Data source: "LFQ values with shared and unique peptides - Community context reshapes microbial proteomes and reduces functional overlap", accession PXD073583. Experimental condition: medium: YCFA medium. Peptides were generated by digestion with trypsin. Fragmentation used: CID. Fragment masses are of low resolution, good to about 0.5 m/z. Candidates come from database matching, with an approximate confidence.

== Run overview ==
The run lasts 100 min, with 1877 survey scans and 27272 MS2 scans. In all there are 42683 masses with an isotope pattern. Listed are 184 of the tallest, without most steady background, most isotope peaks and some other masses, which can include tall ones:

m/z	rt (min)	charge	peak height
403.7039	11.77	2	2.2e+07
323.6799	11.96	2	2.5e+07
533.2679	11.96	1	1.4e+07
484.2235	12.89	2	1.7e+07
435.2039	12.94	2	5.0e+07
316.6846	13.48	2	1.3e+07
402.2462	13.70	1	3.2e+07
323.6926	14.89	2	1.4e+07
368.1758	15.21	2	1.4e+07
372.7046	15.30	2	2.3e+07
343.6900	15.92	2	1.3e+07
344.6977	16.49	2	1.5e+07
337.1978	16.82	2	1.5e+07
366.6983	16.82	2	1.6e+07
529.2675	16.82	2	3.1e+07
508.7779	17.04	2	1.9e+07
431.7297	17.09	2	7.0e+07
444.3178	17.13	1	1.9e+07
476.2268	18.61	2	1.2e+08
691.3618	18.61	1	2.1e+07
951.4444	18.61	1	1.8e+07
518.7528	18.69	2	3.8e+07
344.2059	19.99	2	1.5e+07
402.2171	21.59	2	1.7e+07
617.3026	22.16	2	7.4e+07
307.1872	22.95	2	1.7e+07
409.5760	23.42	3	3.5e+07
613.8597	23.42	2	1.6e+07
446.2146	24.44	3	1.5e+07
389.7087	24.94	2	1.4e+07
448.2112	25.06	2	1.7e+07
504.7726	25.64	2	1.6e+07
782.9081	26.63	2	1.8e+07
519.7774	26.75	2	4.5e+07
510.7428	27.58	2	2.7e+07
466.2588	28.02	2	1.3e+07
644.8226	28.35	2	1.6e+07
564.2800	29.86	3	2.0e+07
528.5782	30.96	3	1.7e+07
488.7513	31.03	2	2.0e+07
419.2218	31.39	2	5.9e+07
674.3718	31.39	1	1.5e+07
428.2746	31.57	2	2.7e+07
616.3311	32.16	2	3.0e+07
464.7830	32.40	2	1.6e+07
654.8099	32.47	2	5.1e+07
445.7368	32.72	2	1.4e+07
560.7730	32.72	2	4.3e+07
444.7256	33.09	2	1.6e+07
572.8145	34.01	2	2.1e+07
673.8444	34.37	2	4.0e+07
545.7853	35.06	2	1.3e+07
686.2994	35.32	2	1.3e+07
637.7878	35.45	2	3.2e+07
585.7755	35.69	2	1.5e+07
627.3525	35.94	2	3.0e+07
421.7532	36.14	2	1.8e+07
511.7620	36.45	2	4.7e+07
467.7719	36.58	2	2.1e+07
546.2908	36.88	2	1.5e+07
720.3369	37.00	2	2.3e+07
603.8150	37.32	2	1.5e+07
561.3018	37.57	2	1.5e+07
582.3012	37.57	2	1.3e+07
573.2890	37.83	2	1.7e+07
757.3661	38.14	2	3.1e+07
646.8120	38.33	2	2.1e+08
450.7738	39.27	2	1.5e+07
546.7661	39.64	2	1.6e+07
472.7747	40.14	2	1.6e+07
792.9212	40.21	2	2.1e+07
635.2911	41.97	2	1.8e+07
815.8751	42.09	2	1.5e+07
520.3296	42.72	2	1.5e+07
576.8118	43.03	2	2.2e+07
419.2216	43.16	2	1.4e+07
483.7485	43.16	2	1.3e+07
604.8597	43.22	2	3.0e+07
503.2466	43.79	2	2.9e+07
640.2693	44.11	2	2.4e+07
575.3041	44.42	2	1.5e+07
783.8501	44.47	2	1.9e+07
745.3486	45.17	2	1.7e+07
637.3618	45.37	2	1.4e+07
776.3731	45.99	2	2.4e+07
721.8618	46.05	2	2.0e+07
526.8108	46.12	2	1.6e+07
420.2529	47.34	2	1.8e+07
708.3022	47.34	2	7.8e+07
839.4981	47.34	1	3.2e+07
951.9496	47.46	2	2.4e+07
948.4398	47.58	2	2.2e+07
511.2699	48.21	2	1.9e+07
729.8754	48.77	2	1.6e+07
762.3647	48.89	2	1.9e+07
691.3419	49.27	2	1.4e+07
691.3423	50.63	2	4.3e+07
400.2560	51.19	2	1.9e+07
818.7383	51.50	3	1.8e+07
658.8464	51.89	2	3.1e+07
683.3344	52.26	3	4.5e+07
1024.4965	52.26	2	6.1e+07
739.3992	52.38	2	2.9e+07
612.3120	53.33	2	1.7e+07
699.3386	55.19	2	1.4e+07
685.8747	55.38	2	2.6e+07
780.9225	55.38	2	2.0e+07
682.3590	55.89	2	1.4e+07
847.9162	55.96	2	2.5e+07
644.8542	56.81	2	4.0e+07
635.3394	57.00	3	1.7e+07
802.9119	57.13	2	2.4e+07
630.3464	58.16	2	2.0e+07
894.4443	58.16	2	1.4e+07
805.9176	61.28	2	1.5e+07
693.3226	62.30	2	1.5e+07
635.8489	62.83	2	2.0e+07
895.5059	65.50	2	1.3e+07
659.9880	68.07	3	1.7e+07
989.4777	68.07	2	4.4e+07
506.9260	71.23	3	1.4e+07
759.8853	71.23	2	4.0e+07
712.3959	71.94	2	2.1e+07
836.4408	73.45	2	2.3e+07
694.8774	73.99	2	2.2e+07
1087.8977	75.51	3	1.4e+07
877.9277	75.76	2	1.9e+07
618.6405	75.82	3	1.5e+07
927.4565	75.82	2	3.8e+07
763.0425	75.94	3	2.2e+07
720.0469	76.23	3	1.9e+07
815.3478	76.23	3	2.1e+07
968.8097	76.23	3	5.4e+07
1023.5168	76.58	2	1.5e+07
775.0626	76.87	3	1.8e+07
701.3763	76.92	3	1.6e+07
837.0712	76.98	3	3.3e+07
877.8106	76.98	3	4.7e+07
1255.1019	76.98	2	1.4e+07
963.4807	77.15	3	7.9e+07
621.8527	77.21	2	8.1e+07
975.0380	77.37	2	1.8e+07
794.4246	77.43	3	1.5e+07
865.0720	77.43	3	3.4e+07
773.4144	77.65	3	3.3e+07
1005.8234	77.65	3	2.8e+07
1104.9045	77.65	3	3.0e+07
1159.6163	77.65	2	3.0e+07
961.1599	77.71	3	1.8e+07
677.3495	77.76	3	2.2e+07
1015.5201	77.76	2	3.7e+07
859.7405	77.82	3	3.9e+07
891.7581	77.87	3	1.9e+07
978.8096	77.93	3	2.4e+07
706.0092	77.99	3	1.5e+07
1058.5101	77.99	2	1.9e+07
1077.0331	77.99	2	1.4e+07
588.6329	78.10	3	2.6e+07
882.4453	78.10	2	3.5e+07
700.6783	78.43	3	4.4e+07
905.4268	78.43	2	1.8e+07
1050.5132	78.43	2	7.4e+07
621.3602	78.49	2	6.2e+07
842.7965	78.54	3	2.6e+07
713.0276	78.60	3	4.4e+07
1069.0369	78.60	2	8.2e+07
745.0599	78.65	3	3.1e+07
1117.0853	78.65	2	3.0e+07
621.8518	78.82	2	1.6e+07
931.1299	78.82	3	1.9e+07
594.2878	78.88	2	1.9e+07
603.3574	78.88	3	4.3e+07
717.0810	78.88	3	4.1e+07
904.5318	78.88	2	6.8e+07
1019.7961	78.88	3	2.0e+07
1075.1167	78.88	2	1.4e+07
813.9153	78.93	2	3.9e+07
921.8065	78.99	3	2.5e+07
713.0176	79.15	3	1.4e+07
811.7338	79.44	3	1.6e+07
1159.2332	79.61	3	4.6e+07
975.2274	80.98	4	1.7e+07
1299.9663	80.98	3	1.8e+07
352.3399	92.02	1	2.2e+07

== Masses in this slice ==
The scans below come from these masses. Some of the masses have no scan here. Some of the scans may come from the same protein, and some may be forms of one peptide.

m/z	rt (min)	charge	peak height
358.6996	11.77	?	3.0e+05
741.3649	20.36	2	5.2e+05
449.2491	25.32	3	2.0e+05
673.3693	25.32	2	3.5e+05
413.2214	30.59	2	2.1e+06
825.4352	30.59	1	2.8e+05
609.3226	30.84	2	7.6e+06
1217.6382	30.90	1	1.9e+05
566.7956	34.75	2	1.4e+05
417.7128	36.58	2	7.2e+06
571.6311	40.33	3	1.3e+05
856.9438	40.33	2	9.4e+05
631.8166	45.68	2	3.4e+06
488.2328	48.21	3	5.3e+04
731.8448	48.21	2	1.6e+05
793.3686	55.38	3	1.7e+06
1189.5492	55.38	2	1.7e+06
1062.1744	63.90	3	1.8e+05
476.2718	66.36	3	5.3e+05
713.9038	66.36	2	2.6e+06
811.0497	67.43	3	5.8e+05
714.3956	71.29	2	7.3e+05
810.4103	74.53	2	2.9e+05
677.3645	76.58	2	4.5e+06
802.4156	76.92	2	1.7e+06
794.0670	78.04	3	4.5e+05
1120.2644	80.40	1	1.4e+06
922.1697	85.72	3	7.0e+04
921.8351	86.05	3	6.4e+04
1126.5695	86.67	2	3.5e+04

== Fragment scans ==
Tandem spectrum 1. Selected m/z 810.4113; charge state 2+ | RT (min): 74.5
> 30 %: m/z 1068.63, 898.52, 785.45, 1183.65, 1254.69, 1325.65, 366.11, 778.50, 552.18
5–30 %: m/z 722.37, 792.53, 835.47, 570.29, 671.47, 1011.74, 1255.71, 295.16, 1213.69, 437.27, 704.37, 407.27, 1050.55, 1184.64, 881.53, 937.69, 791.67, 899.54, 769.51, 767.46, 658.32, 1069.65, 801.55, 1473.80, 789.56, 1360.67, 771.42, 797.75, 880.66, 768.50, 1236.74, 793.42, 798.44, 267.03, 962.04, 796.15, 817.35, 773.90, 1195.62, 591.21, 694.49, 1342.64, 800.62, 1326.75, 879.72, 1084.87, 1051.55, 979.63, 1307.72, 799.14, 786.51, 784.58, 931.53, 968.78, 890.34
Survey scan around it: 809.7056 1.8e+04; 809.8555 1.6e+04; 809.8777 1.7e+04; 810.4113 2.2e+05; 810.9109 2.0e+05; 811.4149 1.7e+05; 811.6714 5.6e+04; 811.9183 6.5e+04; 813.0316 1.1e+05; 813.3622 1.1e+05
Match: M(+15.99)FAADGLINTYFIK (prob. 99%)
From: Maltose/maltodextrin transport system permease protein (SAMN02745229_03143, A0A1M6BE42, Butyrivibrio fibrisolvens)
Ion assignments: 407.27 is y3, 570.29 is y4, 671.47 is y5, 785.45 is y6, 898.52 is y7, 1011.74 is y8, 1068.63 is y9, 1183.65 is y10, 1254.69 is y11, 1325.65 is y12, 295.16 is b2, 366.11 is b3, 437.27 is b4, 552.18 is b5, 722.37 is b7, 835.47 is b8, 1050.55 is b10, 1213.69 is b11, 1360.67 is b12, 1473.80 is b13, 767.46 is y6-H2O, 881.53 is y7-NH3, 1236.74 is y11-H2O, 1307.72 is y12-H2O, 591.21 is b6-H2O, 704.37 is b7-H2O, 817.35 is b8-H2O, 931.53 is b9-H2O, 1195.62 is b11-H2O, 1342.64 is b12-H2O, 267.03 is a2, 694.49 is a7, 801.55 is precursor-H2O²⁺, 786.51 is y6 M+1, 899.54 is y7 M+1, 1069.65 is y9 M+1, 1184.64 is y10 M+1, 1255.71 is y11 M+1, 1326.75 is y12 M+1

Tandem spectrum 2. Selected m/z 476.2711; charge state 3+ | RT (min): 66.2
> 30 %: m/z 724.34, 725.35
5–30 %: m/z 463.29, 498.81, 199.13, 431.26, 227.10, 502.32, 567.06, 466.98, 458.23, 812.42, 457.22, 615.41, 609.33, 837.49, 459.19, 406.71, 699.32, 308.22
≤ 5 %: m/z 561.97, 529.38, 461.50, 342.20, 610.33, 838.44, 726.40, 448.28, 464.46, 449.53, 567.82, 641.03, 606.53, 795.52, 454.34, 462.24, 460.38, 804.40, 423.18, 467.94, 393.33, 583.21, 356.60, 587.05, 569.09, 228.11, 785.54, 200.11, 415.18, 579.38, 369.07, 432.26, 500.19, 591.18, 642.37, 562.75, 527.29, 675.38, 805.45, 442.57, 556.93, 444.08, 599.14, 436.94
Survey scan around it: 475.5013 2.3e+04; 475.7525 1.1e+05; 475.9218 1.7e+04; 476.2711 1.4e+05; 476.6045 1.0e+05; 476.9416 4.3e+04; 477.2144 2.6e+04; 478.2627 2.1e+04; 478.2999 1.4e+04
Match: NSNNVLGIIAGNIK (prob. 90%)
From: Maltose/maltodextrin transport system permease protein (SAMN02745229_03143, A0A1M6BE42, Butyrivibrio fibrisolvens)
Ion assignments: 431.26 is y4, 502.32 is y5, 615.41 is y6, 308.22 is y6²⁺, 529.38 is b5, 699.32 is b7, 812.42 is b8, 406.71 is b8²⁺, 463.29 is b9²⁺, 498.81 is b10²⁺, 641.03 is b13²⁺, 454.34 is b9-H2O²⁺, 432.26 is y4 M+1

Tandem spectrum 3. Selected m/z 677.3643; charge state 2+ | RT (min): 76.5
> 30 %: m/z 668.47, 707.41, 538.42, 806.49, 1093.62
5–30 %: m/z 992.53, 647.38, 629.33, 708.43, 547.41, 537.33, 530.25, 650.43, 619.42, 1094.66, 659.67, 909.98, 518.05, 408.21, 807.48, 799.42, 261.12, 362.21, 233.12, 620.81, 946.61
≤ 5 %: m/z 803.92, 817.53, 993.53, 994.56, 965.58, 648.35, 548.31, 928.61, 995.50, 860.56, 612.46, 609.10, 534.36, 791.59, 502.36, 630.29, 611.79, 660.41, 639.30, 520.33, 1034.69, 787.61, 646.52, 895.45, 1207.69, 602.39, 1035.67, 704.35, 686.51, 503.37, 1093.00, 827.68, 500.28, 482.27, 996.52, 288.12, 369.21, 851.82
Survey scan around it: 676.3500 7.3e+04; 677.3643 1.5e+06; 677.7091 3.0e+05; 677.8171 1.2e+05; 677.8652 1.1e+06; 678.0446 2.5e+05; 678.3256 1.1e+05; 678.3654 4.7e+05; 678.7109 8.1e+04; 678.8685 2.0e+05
Match: LFTWVGLENFK (prob. 99%)
From: Maltose/maltodextrin transport system permease protein (SAMN02745229_03143, A0A1M6BE42, Butyrivibrio fibrisolvens)
Ion assignments: 408.21 is y3, 537.33 is y4, 650.43 is y5, 707.41 is y6, 806.49 is y7, 992.53 is y8, 1093.62 is y9, 547.41 is y9²⁺, 620.81 is y10²⁺, 261.12 is b2, 362.21 is b3, 548.31 is b4, 647.38 is b5, 704.35 is b6, 817.53 is b7, 946.61 is b8, 1207.69 is b10, 538.42 is y9-H2O²⁺, 530.25 is b4-H2O, 629.33 is b5-H2O, 799.42 is b7-H2O, 928.61 is b8-H2O, 233.12 is a2, 619.42 is a5, 668.47 is precursor-H2O²⁺, 630.29 is b5-H2O M+1, 648.35 is b5 M+1, 708.43 is y6 M+1, 807.48 is y7 M+1, 993.53 is y8 M+1, 1094.66 is y9 M+1

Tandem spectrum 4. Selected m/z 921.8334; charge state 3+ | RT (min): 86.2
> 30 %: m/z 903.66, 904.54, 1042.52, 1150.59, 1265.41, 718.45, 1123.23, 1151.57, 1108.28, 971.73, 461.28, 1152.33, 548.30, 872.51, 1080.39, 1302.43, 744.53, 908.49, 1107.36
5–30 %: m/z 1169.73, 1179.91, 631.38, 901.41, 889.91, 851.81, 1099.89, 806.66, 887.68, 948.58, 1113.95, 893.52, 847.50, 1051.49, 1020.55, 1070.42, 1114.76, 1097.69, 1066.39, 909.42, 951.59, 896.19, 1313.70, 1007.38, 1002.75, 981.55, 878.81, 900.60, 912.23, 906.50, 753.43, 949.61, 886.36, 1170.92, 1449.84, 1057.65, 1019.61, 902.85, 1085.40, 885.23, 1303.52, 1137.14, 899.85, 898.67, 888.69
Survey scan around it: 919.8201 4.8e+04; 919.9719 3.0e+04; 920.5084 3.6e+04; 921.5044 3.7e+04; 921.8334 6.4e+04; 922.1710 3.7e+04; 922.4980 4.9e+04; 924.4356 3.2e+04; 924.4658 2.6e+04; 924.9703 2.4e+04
Match: GLAYLLIQVAFIFYMATEGISNLSK via the M+1 peak (prob. 99%)
From: Maltose/maltodextrin transport system permease protein (SAMN02745229_03143, A0A1M6BE42, Butyrivibrio fibrisolvens)
Ion assignments: 461.28 is y4, 548.30 is y5, 718.45 is y7, 847.50 is y8, 948.58 is y9, 1019.61 is y10, 1150.59 is y11, 1313.70 is y12, 1123.23 is y20²⁺, 1179.91 is y21²⁺, 631.38 is b6, 744.53 is b7, 971.73 is b9, 1449.84 is b13, 908.49 is b16²⁺, 1051.49 is b19²⁺, 1108.28 is b20²⁺, 1265.41 is b23²⁺, 872.51 is b8 or b15²⁺, 1042.52 is b19-H2O²⁺ or b10, 1151.57 is y11 M+1

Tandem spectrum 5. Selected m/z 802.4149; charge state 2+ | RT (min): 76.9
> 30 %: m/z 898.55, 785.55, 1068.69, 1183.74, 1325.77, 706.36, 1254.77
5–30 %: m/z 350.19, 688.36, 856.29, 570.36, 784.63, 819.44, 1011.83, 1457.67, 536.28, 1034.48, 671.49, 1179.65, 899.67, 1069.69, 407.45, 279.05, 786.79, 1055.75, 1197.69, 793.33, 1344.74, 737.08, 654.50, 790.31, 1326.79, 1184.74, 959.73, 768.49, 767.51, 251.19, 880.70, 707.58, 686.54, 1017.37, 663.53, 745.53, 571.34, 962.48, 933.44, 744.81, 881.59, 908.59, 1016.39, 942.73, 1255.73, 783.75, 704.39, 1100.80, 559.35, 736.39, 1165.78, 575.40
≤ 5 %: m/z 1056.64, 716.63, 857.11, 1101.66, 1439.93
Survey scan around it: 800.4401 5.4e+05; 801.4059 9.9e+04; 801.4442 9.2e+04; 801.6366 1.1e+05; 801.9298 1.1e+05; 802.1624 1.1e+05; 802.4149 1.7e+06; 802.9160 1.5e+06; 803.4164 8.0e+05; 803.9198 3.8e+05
Compared with scan 1, this peptide measures about 15.99 Da lighter. The peaks in common include that scan's y5, y6, y7, y8, y9, y10, y11 and y12. Shifted by that mass: that scan's b2 to 279.05, b3 to 350.19, b5 to 536.28, b7 to 706.36, b8 to 819.44.
Match: MFAADGLINTYFIK (prob. 99%)
From: Maltose/maltodextrin transport system permease protein (SAMN02745229_03143, A0A1M6BE42, Butyrivibrio fibrisolvens)
Ion assignments: 407.45 is y3, 570.36 is y4, 671.49 is y5, 785.55 is y6, 898.55 is y7, 1011.83 is y8, 1068.69 is y9, 1183.74 is y10, 1254.77 is y11, 1325.77 is y12, 663.53 is y12²⁺, 737.08 is y13²⁺, 279.05 is b2, 350.19 is b3, 536.28 is b5, 706.36 is b7, 819.44 is b8, 933.44 is b9, 1034.48 is b10, 1197.69 is b11, 1344.74 is b12, 1457.67 is b13, 767.51 is y6-H2O, 768.49 is y6-NH3, 1165.78 is y10-H2O, 575.40 is b6-H2O, 688.36 is b7-H2O, 1179.65 is b11-H2O, 251.19 is a2, 654.50 is y5-NH3 or y12-H2O²⁺, 793.33 is precursor-H2O²⁺, 571.34 is y4 M+1, 899.67 is y7 M+1, 1069.69 is y9 M+1, 1184.74 is y10 M+1, 1255.73 is y11 M+1, 1326.79 is y12 M+1

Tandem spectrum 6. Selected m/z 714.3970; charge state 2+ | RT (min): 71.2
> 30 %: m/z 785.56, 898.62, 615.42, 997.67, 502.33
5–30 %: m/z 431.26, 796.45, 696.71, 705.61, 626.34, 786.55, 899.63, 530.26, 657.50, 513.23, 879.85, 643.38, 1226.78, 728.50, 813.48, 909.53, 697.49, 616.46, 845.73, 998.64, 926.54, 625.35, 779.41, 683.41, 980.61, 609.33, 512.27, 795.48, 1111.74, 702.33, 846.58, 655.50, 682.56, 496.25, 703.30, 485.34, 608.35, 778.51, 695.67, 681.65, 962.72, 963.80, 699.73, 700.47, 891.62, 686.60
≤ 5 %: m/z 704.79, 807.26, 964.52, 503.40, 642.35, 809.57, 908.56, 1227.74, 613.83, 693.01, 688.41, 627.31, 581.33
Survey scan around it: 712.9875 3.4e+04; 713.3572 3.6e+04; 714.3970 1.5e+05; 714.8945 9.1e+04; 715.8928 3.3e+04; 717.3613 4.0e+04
Match: NSN(+0.98)NVLGIIAGNIK (prob. 80%); alternatively NSNN(+0.98)VLGIIAGNIK (prob. 15%)
Same sequence; the site is what is uncertain.
From: Maltose/maltodextrin transport system permease protein (SAMN02745229_03143, A0A1M6BE42, Butyrivibrio fibrisolvens)
Ion assignments (best match): 502.33 is y5, 615.42 is y6, 728.50 is y7, 785.56 is y8, 898.62 is y9, 997.67 is y10, 1111.74 is y11, 1226.78 is y12, 657.50 is y13²⁺, 530.26 is b5, 643.38 is b6, 700.47 is b7, 813.48 is b8, 926.54 is b9, 485.34 is y5-NH3, 512.27 is b5-H2O, 513.23 is b5-NH3, 625.35 is b6-H2O, 626.34 is b6-NH3, 683.41 is b7-NH3, 795.48 is b8-H2O, 796.45 is b8-NH3, 908.56 is b9-H2O, 909.53 is b9-NH3, 431.26 is y4 or b4, 980.61 is y10-NH3 or b10-NH3, 705.61 is precursor-H2O²⁺, 503.40 is y5 M+1, 616.46 is y6 M+1, 627.31 is b6-NH3 M+1, 786.55 is y8 M+1, 899.63 is y9 M+1, 998.64 is y10 M+1, 1227.74 is y12 M+1

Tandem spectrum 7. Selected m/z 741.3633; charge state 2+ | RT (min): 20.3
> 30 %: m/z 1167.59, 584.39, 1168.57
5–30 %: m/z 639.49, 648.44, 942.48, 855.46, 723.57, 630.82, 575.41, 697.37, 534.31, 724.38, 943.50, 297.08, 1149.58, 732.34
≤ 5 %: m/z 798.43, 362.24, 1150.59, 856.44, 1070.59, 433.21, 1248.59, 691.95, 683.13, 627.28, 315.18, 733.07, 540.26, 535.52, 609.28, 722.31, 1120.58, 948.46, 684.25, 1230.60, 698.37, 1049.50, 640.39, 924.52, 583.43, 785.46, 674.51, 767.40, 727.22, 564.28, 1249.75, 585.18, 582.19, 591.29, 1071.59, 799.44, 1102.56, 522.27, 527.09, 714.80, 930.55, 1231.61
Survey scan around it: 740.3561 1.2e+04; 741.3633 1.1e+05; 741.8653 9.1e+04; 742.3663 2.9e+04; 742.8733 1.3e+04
Match: VSQPQSGTYTAGASK (prob. 99%)
From: DUF4342 domain-containing protein (SAMN02745229_00656, A0A1M5TXR4, Butyrivibrio fibrisolvens)
Ion assignments: 362.24 is y4, 433.21 is y5, 534.31 is y6, 697.37 is y7, 798.43 is y8, 855.46 is y9, 942.48 is y10, 1070.59 is y11, 1167.59 is y12, 584.39 is y12²⁺, 648.44 is y13²⁺, 691.95 is y14²⁺, 315.18 is b3, 540.26 is b5, 627.28 is b6, 1120.58 is b11, 1248.59 is b13, 575.41 is y12-H2O²⁺, 639.49 is y13-H2O²⁺, 297.08 is b3-H2O, 732.34 is precursor-H2O²⁺, 698.37 is y7 M+1, 799.44 is y8 M+1, 856.44 is y9 M+1, 943.50 is y10 M+1, 1071.59 is y11 M+1, 1168.57 is y12 M+1, 1249.75 is b13 M+1

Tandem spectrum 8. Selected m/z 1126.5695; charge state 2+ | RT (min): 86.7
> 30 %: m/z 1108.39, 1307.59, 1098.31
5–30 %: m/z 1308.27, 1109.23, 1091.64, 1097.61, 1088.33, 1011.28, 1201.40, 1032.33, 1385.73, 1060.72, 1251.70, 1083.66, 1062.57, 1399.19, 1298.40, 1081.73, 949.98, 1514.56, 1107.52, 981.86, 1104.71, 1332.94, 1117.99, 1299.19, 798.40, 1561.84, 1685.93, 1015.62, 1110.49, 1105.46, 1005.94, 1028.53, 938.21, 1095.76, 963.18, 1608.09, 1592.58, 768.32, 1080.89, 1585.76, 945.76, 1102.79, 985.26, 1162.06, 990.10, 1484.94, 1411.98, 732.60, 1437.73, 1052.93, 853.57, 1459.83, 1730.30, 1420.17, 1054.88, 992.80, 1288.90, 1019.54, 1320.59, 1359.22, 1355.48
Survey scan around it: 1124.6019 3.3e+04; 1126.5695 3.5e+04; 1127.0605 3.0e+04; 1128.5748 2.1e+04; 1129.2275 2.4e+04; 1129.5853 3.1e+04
Match: no confident match

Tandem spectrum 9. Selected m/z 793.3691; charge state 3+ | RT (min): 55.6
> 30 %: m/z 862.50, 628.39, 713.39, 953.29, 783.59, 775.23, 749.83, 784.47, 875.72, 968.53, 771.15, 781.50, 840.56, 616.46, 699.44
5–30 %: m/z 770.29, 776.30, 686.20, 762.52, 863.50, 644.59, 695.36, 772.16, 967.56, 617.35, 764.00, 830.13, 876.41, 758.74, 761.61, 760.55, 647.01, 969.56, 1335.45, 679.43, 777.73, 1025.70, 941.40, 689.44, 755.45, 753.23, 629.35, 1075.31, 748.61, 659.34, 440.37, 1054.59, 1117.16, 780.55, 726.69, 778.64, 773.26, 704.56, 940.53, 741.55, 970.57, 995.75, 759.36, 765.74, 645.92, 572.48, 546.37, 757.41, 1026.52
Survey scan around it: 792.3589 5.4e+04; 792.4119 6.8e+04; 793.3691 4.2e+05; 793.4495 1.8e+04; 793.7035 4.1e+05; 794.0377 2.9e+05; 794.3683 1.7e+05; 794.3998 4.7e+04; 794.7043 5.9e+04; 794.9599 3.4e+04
Match: EFQQGEAYPDSTYYAPAAITR (prob. 90%)
From: 5'-nucleotidase (SAMN02745229_03951, A0A1M6FPE3, Butyrivibrio fibrisolvens)
Ion assignments: 628.39 is y6, 699.44 is y7, 862.50 is y8, 1025.70 is y9, 713.39 is y13²⁺, 953.29 is b8, 758.74 is b13²⁺, 840.56 is b14²⁺, 875.72 is b15²⁺, 995.75 is b18²⁺, 749.83 is b13-H2O²⁺, 629.35 is y6 M+1, 863.50 is y8 M+1, 1026.52 is y9 M+1

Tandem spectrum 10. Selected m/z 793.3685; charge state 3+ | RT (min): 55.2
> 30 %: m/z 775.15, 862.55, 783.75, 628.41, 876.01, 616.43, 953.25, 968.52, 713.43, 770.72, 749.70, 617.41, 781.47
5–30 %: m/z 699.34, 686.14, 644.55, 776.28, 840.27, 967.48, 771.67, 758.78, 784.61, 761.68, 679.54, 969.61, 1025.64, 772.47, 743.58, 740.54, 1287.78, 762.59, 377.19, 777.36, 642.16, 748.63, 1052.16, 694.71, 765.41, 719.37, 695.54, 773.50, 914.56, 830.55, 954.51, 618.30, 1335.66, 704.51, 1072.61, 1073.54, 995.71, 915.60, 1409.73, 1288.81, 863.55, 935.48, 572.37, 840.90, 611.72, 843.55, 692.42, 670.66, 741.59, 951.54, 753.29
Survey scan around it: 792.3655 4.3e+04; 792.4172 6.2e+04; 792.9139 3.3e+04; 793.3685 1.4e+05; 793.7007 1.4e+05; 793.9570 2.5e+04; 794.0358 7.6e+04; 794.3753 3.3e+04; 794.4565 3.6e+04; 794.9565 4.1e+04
The same precursor as scan 9 and at about the same time. The peaks in common include scan 9's b14²⁺, b15²⁺, b18²⁺, y6, y7, y8, y9 and y13²⁺.
Match: EFQQGEAYPDSTYYAPAAITR (prob. 90%)
From: 5'-nucleotidase (SAMN02745229_03951, A0A1M6FPE3, Butyrivibrio fibrisolvens)
Ion assignments: 628.41 is y6, 699.34 is y7, 862.55 is y8, 1025.64 is y9, 713.43 is y13²⁺, 830.55 is y15²⁺, 719.37 is b6, 953.25 is b8, 758.78 is b13²⁺, 840.27 is b14²⁺, 876.01 is b15²⁺, 995.71 is b18²⁺, 749.70 is b13-H2O²⁺, 377.19 is a3, 863.55 is y8 M+1

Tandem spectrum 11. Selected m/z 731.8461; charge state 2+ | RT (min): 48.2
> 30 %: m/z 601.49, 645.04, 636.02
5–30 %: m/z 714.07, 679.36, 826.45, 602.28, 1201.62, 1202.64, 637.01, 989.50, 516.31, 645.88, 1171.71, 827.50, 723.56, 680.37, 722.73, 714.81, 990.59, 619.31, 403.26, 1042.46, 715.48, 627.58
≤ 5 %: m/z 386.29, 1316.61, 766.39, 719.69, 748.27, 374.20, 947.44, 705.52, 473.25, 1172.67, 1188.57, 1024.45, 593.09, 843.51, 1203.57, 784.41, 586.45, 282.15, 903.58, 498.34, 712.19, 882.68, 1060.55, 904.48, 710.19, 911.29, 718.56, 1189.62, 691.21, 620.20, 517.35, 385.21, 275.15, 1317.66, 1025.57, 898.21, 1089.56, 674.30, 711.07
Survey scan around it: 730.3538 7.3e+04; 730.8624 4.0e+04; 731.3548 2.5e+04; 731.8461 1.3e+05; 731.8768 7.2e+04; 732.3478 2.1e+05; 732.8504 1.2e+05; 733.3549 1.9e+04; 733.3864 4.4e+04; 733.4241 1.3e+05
Match: SSSPDYFYLQQK (prob. 99%)
From: histidine kinase (SAMN02745229_02295, A0A1M5ZIF6, Butyrivibrio fibrisolvens)
Ion assignments: 275.15 is y2, 403.26 is y3, 516.31 is y4, 679.36 is y5, 826.45 is y6, 989.50 is y7, 1201.62 is y9, 601.49 is y9²⁺, 645.04 is y10²⁺, 784.41 is b7, 947.44 is b8, 1060.55 is b9, 1188.57 is b10, 1316.61 is b11, 385.21 is y3-H2O, 386.29 is y3-NH3, 498.34 is y4-H2O, 636.02 is y10-H2O²⁺, 619.31 is b6-H2O, 766.39 is b7-H2O, 1042.46 is b9-H2O, 517.35 is y4 M+1, 620.20 is b6-H2O M+1, 680.37 is y5 M+1, 827.50 is y6 M+1, 990.59 is y7 M+1, 1189.62 is b10 M+1, 1317.66 is b11 M+1

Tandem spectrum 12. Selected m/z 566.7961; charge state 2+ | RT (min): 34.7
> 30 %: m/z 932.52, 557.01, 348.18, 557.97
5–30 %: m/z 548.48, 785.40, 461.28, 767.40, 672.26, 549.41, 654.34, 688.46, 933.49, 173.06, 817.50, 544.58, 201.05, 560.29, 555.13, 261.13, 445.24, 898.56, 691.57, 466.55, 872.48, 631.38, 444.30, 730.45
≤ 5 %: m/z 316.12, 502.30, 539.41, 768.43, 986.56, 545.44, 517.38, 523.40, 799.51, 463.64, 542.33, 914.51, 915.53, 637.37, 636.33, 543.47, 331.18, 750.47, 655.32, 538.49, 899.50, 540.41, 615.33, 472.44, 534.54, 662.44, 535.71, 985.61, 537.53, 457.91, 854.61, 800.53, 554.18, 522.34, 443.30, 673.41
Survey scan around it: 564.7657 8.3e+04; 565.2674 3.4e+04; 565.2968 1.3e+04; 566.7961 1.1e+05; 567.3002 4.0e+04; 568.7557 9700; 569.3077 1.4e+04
Match: SIDEQVLSNK (prob. 99%)
From: histidine kinase (SAMN02745229_02295, A0A1M5ZIF6, Butyrivibrio fibrisolvens)
Ion assignments: 261.13 is y2, 348.18 is y3, 461.28 is y4, 560.29 is y5, 688.46 is y6, 817.50 is y7, 932.52 is y8, 201.05 is b2, 316.12 is b3, 445.24 is b4, 672.26 is b6, 785.40 is b7, 872.48 is b8, 986.56 is b9, 331.18 is y3-NH3, 443.30 is y4-H2O, 444.30 is y4-NH3, 542.33 is y5-H2O, 799.51 is y7-H2O, 914.51 is y8-H2O, 654.34 is b6-H2O, 767.40 is b7-H2O, 173.06 is a2, 673.41 is b6 M+1, 933.49 is y8 M+1

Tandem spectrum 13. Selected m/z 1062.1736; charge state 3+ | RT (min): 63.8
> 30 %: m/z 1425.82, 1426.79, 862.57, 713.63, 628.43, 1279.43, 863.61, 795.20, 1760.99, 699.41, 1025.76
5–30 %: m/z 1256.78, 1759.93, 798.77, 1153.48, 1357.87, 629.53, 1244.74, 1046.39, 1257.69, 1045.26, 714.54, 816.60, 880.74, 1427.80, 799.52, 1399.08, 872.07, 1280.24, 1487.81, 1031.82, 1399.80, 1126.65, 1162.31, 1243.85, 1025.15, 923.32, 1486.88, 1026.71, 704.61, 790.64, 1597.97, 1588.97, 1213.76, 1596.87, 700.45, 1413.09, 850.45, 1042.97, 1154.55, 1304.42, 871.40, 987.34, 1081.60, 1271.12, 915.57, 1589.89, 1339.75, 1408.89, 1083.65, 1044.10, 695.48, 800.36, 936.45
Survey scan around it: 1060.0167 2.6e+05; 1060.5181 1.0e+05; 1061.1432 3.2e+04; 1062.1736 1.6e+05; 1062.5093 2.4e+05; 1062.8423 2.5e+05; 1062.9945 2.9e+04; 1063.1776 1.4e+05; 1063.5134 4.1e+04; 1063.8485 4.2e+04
Compared with scan 9, this peptide measures about 806.41 Da heavier. Recurring here: that scan's y6, y7, y8, y9 and y13²⁺. Moved by the same mass, divided by the ion's charge: scan 9's b8 to 1759.93 (b15 here), b13²⁺ to 1162.31 (b20²⁺ here), b14²⁺ to 1243.85 (b21²⁺ here).
Match: FTIDTTKEFQQGEAYPDSTYYAPAAITR (prob. 99%)
From: 5'-nucleotidase (SAMN02745229_03951, A0A1M6FPE3, Butyrivibrio fibrisolvens)
Ion assignments: 628.43 is y6, 699.41 is y7, 862.57 is y8, 1025.76 is y9, 1126.65 is y10, 1213.76 is y11, 1425.82 is y13, 713.63 is y13²⁺, 1588.97 is y14, 795.20 is y14²⁺, 1304.42 is y23²⁺, 1083.65 is b9, 1339.75 is b11, 1596.87 is b14, 1759.93 is b15, 880.74 is b15²⁺, 1162.31 is b20²⁺, 1243.85 is b21²⁺, 1279.43 is b22²⁺, 629.53 is y6 M+1, 700.45 is y7 M+1, 863.61 is y8 M+1, 1026.71 is y9 M+1, 1426.79 is y13 M+1, 1589.89 is y14 M+1, 1597.97 is b14 M+1, 1760.99 is b15 M+1

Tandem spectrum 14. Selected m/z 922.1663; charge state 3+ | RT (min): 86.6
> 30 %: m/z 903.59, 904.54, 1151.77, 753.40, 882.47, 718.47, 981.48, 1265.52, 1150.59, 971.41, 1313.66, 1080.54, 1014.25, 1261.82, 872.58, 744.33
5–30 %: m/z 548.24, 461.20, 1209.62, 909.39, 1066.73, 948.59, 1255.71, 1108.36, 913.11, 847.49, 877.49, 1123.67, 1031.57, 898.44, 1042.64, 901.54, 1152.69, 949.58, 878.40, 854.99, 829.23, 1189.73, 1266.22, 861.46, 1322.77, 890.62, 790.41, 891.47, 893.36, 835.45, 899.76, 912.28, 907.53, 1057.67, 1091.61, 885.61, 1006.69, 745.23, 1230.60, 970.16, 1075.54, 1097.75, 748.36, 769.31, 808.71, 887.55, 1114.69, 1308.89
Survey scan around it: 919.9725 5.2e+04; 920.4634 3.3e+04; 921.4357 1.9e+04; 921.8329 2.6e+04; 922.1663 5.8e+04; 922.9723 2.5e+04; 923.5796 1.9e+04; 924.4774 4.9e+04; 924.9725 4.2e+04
Match: GLAYLLIQVAFIFYMATEGISNLSK via the M+2 peak (prob. 99%)
From: Maltose/maltodextrin transport system permease protein (SAMN02745229_03143, A0A1M6BE42, Butyrivibrio fibrisolvens)
Ion assignments: 461.20 is y4, 548.24 is y5, 718.47 is y7, 847.49 is y8, 948.59 is y9, 1150.59 is y11, 1313.66 is y12, 1066.73 is y19²⁺, 744.33 is b7, 971.41 is b9, 1042.64 is b10, 1189.73 is b11, 1108.36 is b20²⁺, 1151.77 is b21²⁺, 1265.52 is b23²⁺, 1308.89 is b24²⁺, 1014.25 is b18-H2O²⁺, 872.58 is b8 or b15²⁺

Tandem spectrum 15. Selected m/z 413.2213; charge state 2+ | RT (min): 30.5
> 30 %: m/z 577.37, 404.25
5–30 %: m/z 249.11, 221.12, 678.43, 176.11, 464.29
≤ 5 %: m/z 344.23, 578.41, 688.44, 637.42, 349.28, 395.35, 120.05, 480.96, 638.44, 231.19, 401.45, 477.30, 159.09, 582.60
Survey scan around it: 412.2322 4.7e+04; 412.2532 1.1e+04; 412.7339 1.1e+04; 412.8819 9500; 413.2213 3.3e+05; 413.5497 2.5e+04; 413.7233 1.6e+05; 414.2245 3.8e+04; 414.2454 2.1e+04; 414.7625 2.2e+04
Match: FTIDTTK (prob. 99%)
From: 5'-nucleotidase (SAMN02745229_03951, A0A1M6FPE3, Butyrivibrio fibrisolvens)
Ion assignments: 349.28 is y3, 464.29 is y4, 577.37 is y5, 678.43 is y6, 249.11 is b2, 477.30 is b4, 344.23 is b3-H2O, 221.12 is a2, 404.25 is precursor-H2O²⁺

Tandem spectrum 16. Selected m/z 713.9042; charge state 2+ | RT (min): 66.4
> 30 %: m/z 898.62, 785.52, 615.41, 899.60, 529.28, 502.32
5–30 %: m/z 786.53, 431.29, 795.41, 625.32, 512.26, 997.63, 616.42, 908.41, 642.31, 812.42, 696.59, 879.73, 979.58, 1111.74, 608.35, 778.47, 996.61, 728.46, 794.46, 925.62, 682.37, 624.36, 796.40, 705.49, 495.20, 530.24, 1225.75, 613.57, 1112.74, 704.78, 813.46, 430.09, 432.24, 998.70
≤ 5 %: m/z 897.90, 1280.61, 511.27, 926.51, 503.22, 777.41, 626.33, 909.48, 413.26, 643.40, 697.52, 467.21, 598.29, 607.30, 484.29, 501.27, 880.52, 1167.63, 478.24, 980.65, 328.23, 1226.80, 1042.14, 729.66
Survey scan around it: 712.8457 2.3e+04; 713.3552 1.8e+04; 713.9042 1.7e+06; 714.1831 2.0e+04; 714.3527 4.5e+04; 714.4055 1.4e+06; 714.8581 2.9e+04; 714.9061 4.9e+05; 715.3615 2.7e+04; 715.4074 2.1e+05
The same neutral mass as scan 2, at another charge and at about the same time. Recurring here: scan 2's b5, b8, y4, y5 and y6.
Match: NSNNVLGIIAGNIK (prob. 99%)
From: Maltose/maltodextrin transport system permease protein (SAMN02745229_03143, A0A1M6BE42, Butyrivibrio fibrisolvens)
Ion assignments: 431.29 is y4, 502.32 is y5, 615.41 is y6, 728.46 is y7, 785.52 is y8, 898.62 is y9, 997.63 is y10, 1111.74 is y11, 1225.75 is y12, 613.57 is y12²⁺, 430.09 is b4, 529.28 is b5, 642.31 is b6, 812.42 is b8, 925.62 is b9, 996.61 is b10, 1167.63 is b12, 1280.61 is b13, 484.29 is y5-H2O, 598.29 is y6-NH3, 511.27 is b5-H2O, 512.26 is b5-NH3, 624.36 is b6-H2O, 625.32 is b6-NH3, 682.37 is b7-NH3, 794.46 is b8-H2O, 795.41 is b8-NH3, 979.58 is b10-NH3, 501.27 is a5, 432.24 is y4 M+1, 503.22 is y5 M+1, 530.24 is b5 M+1, 616.42 is y6 M+1, 626.33 is b6-NH3 M+1, 643.40 is b6 M+1, 786.53 is y8 M+1, 796.40 is b8-NH3 M+1, 813.46 is b8 M+1, 899.60 is y9 M+1, 926.51 is b9 M+1, 998.70 is y10 M+1, 1112.74 is y11 M+1, 1226.80 is y12 M+1

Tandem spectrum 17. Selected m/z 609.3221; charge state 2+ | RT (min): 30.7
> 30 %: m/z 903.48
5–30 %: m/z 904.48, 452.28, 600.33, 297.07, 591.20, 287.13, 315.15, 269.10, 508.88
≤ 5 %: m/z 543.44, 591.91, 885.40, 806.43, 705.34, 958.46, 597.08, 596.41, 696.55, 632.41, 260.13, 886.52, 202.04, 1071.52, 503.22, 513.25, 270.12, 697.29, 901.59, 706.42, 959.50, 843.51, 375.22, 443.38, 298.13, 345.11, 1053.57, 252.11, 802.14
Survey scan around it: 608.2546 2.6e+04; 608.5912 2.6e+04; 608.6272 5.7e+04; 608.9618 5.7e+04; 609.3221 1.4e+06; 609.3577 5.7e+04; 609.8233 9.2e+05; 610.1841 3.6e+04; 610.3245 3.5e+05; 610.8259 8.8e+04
Match: GGSLPTTTQDLK (prob. 99%)
From: Maltose/maltodextrin transport system permease protein (SAMN02745229_03143, A0A1M6BE42, Butyrivibrio fibrisolvens)
Ion assignments: 260.13 is y2, 375.22 is y3, 503.22 is y4, 705.34 is y6, 806.43 is y7, 903.48 is y8, 452.28 is y8²⁺, 508.88 is y9²⁺, 315.15 is b4, 513.25 is b6, 958.46 is b10, 1071.52 is b11, 885.40 is y8-H2O, 543.44 is y10-H2O²⁺, 297.07 is b4-H2O, 596.41 is b7-H2O, 287.13 is a4, 600.33 is precursor-H2O²⁺, 706.42 is y6 M+1, 904.48 is y8 M+1, 959.50 is b10 M+1

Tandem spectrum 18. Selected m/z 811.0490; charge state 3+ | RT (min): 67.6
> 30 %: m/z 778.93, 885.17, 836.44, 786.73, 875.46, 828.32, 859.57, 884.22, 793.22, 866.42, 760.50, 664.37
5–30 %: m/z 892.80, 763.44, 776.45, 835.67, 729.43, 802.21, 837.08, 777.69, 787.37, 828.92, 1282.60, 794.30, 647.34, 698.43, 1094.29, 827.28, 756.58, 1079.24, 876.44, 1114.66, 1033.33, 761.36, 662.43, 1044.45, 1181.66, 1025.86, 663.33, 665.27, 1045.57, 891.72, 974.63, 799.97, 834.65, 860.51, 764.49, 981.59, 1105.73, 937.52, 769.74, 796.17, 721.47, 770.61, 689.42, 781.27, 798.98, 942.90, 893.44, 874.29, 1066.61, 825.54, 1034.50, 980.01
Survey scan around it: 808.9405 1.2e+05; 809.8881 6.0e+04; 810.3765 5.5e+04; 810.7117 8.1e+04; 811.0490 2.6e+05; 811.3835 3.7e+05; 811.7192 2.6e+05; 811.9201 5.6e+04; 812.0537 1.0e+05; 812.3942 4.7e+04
Match: not identified

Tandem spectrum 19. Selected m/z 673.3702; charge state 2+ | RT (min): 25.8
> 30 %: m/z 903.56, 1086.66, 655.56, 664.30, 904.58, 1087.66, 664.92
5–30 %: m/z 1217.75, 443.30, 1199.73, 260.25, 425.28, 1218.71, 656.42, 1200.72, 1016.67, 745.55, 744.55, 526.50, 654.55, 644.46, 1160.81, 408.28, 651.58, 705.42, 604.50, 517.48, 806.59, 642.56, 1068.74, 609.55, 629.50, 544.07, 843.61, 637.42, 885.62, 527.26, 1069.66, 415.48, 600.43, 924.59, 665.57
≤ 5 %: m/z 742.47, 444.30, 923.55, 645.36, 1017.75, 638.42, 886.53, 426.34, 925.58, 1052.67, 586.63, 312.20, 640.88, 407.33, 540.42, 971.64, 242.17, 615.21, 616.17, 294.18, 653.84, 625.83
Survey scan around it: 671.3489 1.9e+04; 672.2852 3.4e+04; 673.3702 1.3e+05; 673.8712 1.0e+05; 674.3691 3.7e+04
Compared with scan 17, this peptide measures about 128.10 Da heavier. Recurring here: scan 17's y2, y6, y7 and y8. Moved by the same mass: scan 17's b4 to 443.30 (b5 here), b10 to 1086.66 (b11 here), b11 to 1199.73 (b12 here).
Match: KGGSLPTTTQDLK (prob. 99%)
From: Maltose/maltodextrin transport system permease protein (SAMN02745229_03143, A0A1M6BE42, Butyrivibrio fibrisolvens)
Ion assignments: 260.25 is y2, 604.50 is y5, 705.42 is y6, 806.59 is y7, 903.56 is y8, 1016.67 is y9, 1160.81 is y11, 1217.75 is y12, 609.55 is y12²⁺, 443.30 is b5, 540.42 is b6, 742.47 is b8, 843.61 is b9, 971.64 is b10, 1086.66 is b11, 1199.73 is b12, 885.62 is y8-H2O, 312.20 is b4-H2O, 425.28 is b5-H2O, 1068.74 is b11-H2O, 415.48 is a5, 664.30 is precursor-H2O²⁺, 444.30 is b5 M+1, 904.58 is y8 M+1, 1017.75 is y9 M+1, 1087.66 is b11 M+1, 1218.71 is y12 M+1

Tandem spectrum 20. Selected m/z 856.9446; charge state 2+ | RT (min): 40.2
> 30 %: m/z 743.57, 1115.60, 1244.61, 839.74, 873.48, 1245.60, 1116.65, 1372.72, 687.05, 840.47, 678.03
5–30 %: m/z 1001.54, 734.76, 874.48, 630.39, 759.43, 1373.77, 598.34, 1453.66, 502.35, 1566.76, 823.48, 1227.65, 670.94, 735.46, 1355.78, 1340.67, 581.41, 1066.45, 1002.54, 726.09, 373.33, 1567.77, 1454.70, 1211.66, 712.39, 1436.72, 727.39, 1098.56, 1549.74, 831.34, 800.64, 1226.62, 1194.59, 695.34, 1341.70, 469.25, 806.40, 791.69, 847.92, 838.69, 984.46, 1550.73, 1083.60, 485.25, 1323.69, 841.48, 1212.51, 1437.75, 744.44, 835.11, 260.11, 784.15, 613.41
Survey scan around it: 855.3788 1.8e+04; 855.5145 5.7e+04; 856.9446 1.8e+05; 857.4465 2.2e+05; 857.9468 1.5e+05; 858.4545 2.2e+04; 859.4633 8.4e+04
Match: LNIQENQNEQEIIK (prob. 99%)
From: Maltose/maltodextrin transport system permease protein (SAMN02745229_03143, A0A1M6BE42, Butyrivibrio fibrisolvens)
Ion assignments: 260.11 is y2, 373.33 is y3, 502.35 is y4, 630.39 is y5, 759.43 is y6, 873.48 is y7, 1001.54 is y8, 1115.60 is y9, 1244.61 is y10, 1372.72 is y11, 687.05 is y11²⁺, 743.57 is y12²⁺, 800.64 is y13²⁺, 469.25 is b4, 598.34 is b5, 712.39 is b6, 840.47 is b7, 1083.60 is b9, 1211.66 is b10, 1340.67 is b11, 1453.66 is b12, 1566.76 is b13, 485.25 is y4-NH3, 613.41 is y5-NH3, 984.46 is y8-NH3, 1098.56 is y9-NH3, 1226.62 is y10-H2O, 1227.65 is y10-NH3, 678.03 is y11-H2O²⁺, 581.41 is b5-NH3, 695.34 is b6-NH3, 823.48 is b7-NH3, 1066.45 is b9-NH3, 1194.59 is b10-NH3, 1323.69 is b11-NH3, 1436.72 is b12-NH3, 1549.74 is b13-NH3, 847.92 is precursor-H2O²⁺, 841.48 is b7 M+1, 874.48 is y7 M+1, 1002.54 is y8 M+1, 1116.65 is y9 M+1, 1212.51 is b10 M+1, 1245.60 is y10 M+1, 1341.70 is b11 M+1, 1373.77 is y11 M+1, 1437.75 is b12-NH3 M+1, 1454.70 is b12 M+1, 1550.73 is b13-NH3 M+1, 1567.77 is b13 M+1

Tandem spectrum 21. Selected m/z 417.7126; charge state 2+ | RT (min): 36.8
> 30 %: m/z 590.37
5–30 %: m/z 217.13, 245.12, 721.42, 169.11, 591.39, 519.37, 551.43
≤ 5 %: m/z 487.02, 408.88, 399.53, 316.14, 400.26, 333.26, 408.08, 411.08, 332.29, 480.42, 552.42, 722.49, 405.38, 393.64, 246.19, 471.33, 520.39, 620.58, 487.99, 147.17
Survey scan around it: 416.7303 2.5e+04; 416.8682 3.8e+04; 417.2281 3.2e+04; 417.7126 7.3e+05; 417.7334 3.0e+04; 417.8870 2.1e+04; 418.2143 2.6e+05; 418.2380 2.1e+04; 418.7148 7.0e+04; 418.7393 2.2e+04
Match: IMAWADK (prob. 80%)
From: Pyruvate, phosphate dikinase (SAMN02745229_00955, A0A1M5W8Z3, Butyrivibrio fibrisolvens), if the peptide is right
Ion assignments: 147.17 is y1, 333.26 is y3, 519.37 is y4, 590.37 is y5, 721.42 is y6, 245.12 is b2, 217.13 is a2, 408.88 is precursor-H2O²⁺, 520.39 is y4 M+1, 591.39 is y5 M+1, 722.49 is y6 M+1

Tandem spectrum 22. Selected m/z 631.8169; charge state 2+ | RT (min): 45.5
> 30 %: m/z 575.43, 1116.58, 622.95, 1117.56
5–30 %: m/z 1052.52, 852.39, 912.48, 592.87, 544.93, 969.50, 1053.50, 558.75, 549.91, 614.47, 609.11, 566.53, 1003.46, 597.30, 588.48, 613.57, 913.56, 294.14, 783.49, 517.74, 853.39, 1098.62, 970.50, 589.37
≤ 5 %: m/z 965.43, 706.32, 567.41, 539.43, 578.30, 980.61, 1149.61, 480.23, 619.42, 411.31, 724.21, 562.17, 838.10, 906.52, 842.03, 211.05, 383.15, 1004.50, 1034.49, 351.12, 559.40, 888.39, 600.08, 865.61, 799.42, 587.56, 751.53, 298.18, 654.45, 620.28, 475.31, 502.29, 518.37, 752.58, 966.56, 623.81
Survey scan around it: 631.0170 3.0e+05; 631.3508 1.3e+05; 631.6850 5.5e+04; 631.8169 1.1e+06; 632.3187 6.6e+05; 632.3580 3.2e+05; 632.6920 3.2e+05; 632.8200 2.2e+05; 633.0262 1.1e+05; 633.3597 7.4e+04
Match: LPSIKDEEGFQ (prob. 99%)
From: Maltose/maltodextrin transport system permease protein (SAMN02745229_03143, A0A1M6BE42, Butyrivibrio fibrisolvens)
Ion assignments: 294.14 is y2, 351.12 is y3, 480.23 is y4, 609.11 is y5, 724.21 is y6, 852.39 is y7, 965.43 is y8, 1052.52 is y9, 1149.61 is y10, 575.43 is y10²⁺, 298.18 is b3, 411.31 is b4, 539.43 is b5, 654.45 is b6, 783.49 is b7, 912.48 is b8, 969.50 is b9, 1116.58 is b10, 558.75 is b10²⁺, 706.32 is y6-H2O, 1034.49 is y9-H2O, 1098.62 is b10-H2O, 549.91 is b10-H2O²⁺, 622.95 is precursor-H2O²⁺, 853.39 is y7 M+1, 913.56 is b8 M+1, 966.56 is y8 M+1, 970.50 is b9 M+1, 1053.50 is y9 M+1, 1117.56 is b10 M+1

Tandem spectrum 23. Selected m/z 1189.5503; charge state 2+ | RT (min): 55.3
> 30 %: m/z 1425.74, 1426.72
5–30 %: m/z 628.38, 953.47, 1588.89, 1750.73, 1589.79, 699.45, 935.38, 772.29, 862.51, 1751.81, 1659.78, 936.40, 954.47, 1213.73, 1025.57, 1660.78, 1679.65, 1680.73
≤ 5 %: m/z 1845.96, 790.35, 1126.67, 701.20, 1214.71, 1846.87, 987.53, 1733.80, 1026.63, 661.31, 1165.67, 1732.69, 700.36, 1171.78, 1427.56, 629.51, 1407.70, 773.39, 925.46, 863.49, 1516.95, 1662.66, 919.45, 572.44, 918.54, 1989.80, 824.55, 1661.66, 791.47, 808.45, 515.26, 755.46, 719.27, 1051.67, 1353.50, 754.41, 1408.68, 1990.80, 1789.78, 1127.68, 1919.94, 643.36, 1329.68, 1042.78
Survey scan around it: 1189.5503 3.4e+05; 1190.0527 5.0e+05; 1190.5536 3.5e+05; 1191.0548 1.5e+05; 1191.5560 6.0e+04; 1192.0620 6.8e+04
The same neutral mass as scan 9, at another charge and at about the same time. The peaks in common include that scan's b8, y6, y7, y8 and y9.
Match: EFQQGEAYPDSTYYAPAAITR (prob. 99%)
From: 5'-nucleotidase (SAMN02745229_03951, A0A1M6FPE3, Butyrivibrio fibrisolvens)
Ion assignments: 628.38 is y6, 699.45 is y7, 862.51 is y8, 1025.57 is y9, 1126.67 is y10, 1213.73 is y11, 1425.74 is y13, 1588.89 is y14, 1659.78 is y15, 1845.96 is y17, 987.53 is y18²⁺, 790.35 is b7, 953.47 is b8, 1165.67 is b10, 1353.50 is b12, 1679.65 is b14, 1750.73 is b15, 1989.80 is b18, 1407.70 is y13-H2O, 515.26 is b4-H2O, 701.20 is b6-H2O, 772.29 is b7-H2O, 935.38 is b8-H2O, 1662.66 is b14-NH3, 1732.69 is b15-H2O, 925.46 is a8, 629.51 is y6 M+1, 700.36 is y7 M+1, 791.47 is b7 M+1, 863.49 is y8 M+1, 954.47 is b8 M+1, 1026.63 is y9 M+1, 1127.68 is y10 M+1, 1214.71 is y11 M+1, 1426.72 is y13 M+1, 1589.79 is y14 M+1, 1660.78 is y15 M+1, 1680.73 is b14 M+1, 1751.81 is b15 M+1, 1846.87 is y17 M+1, 1990.80 is b18 M+1

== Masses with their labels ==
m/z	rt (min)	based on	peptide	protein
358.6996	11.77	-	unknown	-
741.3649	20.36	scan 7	VSQPQSGTYTAGASK	DUF4342 domain-containing protein (A0A1M5TXR4)
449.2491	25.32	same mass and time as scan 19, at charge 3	KGGSLPTTTQDLK	Maltose/maltodextrin transport system permease protein (A0A1M6BE42)
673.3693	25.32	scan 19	KGGSLPTTTQDLK	Maltose/maltodextrin transport system permease protein (A0A1M6BE42)
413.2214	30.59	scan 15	FTIDTTK	5'-nucleotidase (A0A1M6FPE3)
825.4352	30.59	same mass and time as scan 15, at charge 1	FTIDTTK	5'-nucleotidase (A0A1M6FPE3)
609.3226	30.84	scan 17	GGSLPTTTQDLK	Maltose/maltodextrin transport system permease protein (A0A1M6BE42)
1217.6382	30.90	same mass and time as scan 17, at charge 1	GGSLPTTTQDLK	Maltose/maltodextrin transport system permease protein (A0A1M6BE42)
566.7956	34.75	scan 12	SIDEQVLSNK	histidine kinase (A0A1M5ZIF6)
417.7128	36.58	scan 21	IMAWADK (uncertain)	Pyruvate, phosphate dikinase (A0A1M5W8Z3), if the peptide is right
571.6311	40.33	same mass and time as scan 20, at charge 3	LNIQENQNEQEIIK	Maltose/maltodextrin transport system permease protein (A0A1M6BE42)
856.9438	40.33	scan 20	LNIQENQNEQEIIK	Maltose/maltodextrin transport system permease protein (A0A1M6BE42)
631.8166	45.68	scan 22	LPSIKDEEGFQ	Maltose/maltodextrin transport system permease protein (A0A1M6BE42)
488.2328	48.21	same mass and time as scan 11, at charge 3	SSSPDYFYLQQK	histidine kinase (A0A1M5ZIF6)
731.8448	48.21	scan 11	SSSPDYFYLQQK	histidine kinase (A0A1M5ZIF6)
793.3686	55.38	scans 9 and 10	EFQQGEAYPDSTYYAPAAITR	5'-nucleotidase (A0A1M6FPE3)
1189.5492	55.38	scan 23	EFQQGEAYPDSTYYAPAAITR	5'-nucleotidase (A0A1M6FPE3)
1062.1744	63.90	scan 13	FTIDTTKEFQQGEAYPDSTYYAPAAITR	5'-nucleotidase (A0A1M6FPE3)
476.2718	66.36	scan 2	NSNNVLGIIAGNIK	Maltose/maltodextrin transport system permease protein (A0A1M6BE42)
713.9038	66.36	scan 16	NSNNVLGIIAGNIK	Maltose/maltodextrin transport system permease protein (A0A1M6BE42)
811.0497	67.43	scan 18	unknown	-
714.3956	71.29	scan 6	NSN(+0.98)NVLGIIAGNIK (site uncertain)	Maltose/maltodextrin transport system permease protein (A0A1M6BE42)
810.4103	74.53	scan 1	M(+15.99)FAADGLINTYFIK	Maltose/maltodextrin transport system permease protein (A0A1M6BE42)
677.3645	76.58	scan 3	LFTWVGLENFK	Maltose/maltodextrin transport system permease protein (A0A1M6BE42)
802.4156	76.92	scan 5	MFAADGLINTYFIK	Maltose/maltodextrin transport system permease protein (A0A1M6BE42)
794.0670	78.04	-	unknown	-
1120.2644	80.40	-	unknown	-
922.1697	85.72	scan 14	GLAYLLIQVAFIFYMATEGISNLSK via the M+2 peak	Maltose/maltodextrin transport system permease protein (A0A1M6BE42)
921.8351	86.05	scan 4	GLAYLLIQVAFIFYMATEGISNLSK via the M+1 peak	Maltose/maltodextrin transport system permease protein (A0A1M6BE42)
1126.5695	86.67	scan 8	unknown	-

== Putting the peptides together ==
- Scans 1, 2, 3, 4, 5, 6, 14, 16, 17, 19, 20 and 22: 8 peptides of Maltose/maltodextrin transport system permease protein (SAMN02745229_03143, A0A1M6BE42, Butyrivibrio fibrisolvens). These scans cover residues 4-17, 50-74, 121-147, 195-205, 281-294 and 449-459 of its 459 residues.
- Scans 9, 10, 13, 15 and 23: 3 peptides of 5'-nucleotidase (SAMN02745229_03951, A0A1M6FPE3, Butyrivibrio fibrisolvens). These scans cover residues 447-474 of its 554 residues.
- Scans 11 and 12: 2 peptides of histidine kinase (SAMN02745229_02295, A0A1M5ZIF6, Butyrivibrio fibrisolvens). These scans cover residues 101-112 and 501-510 of its 512 residues.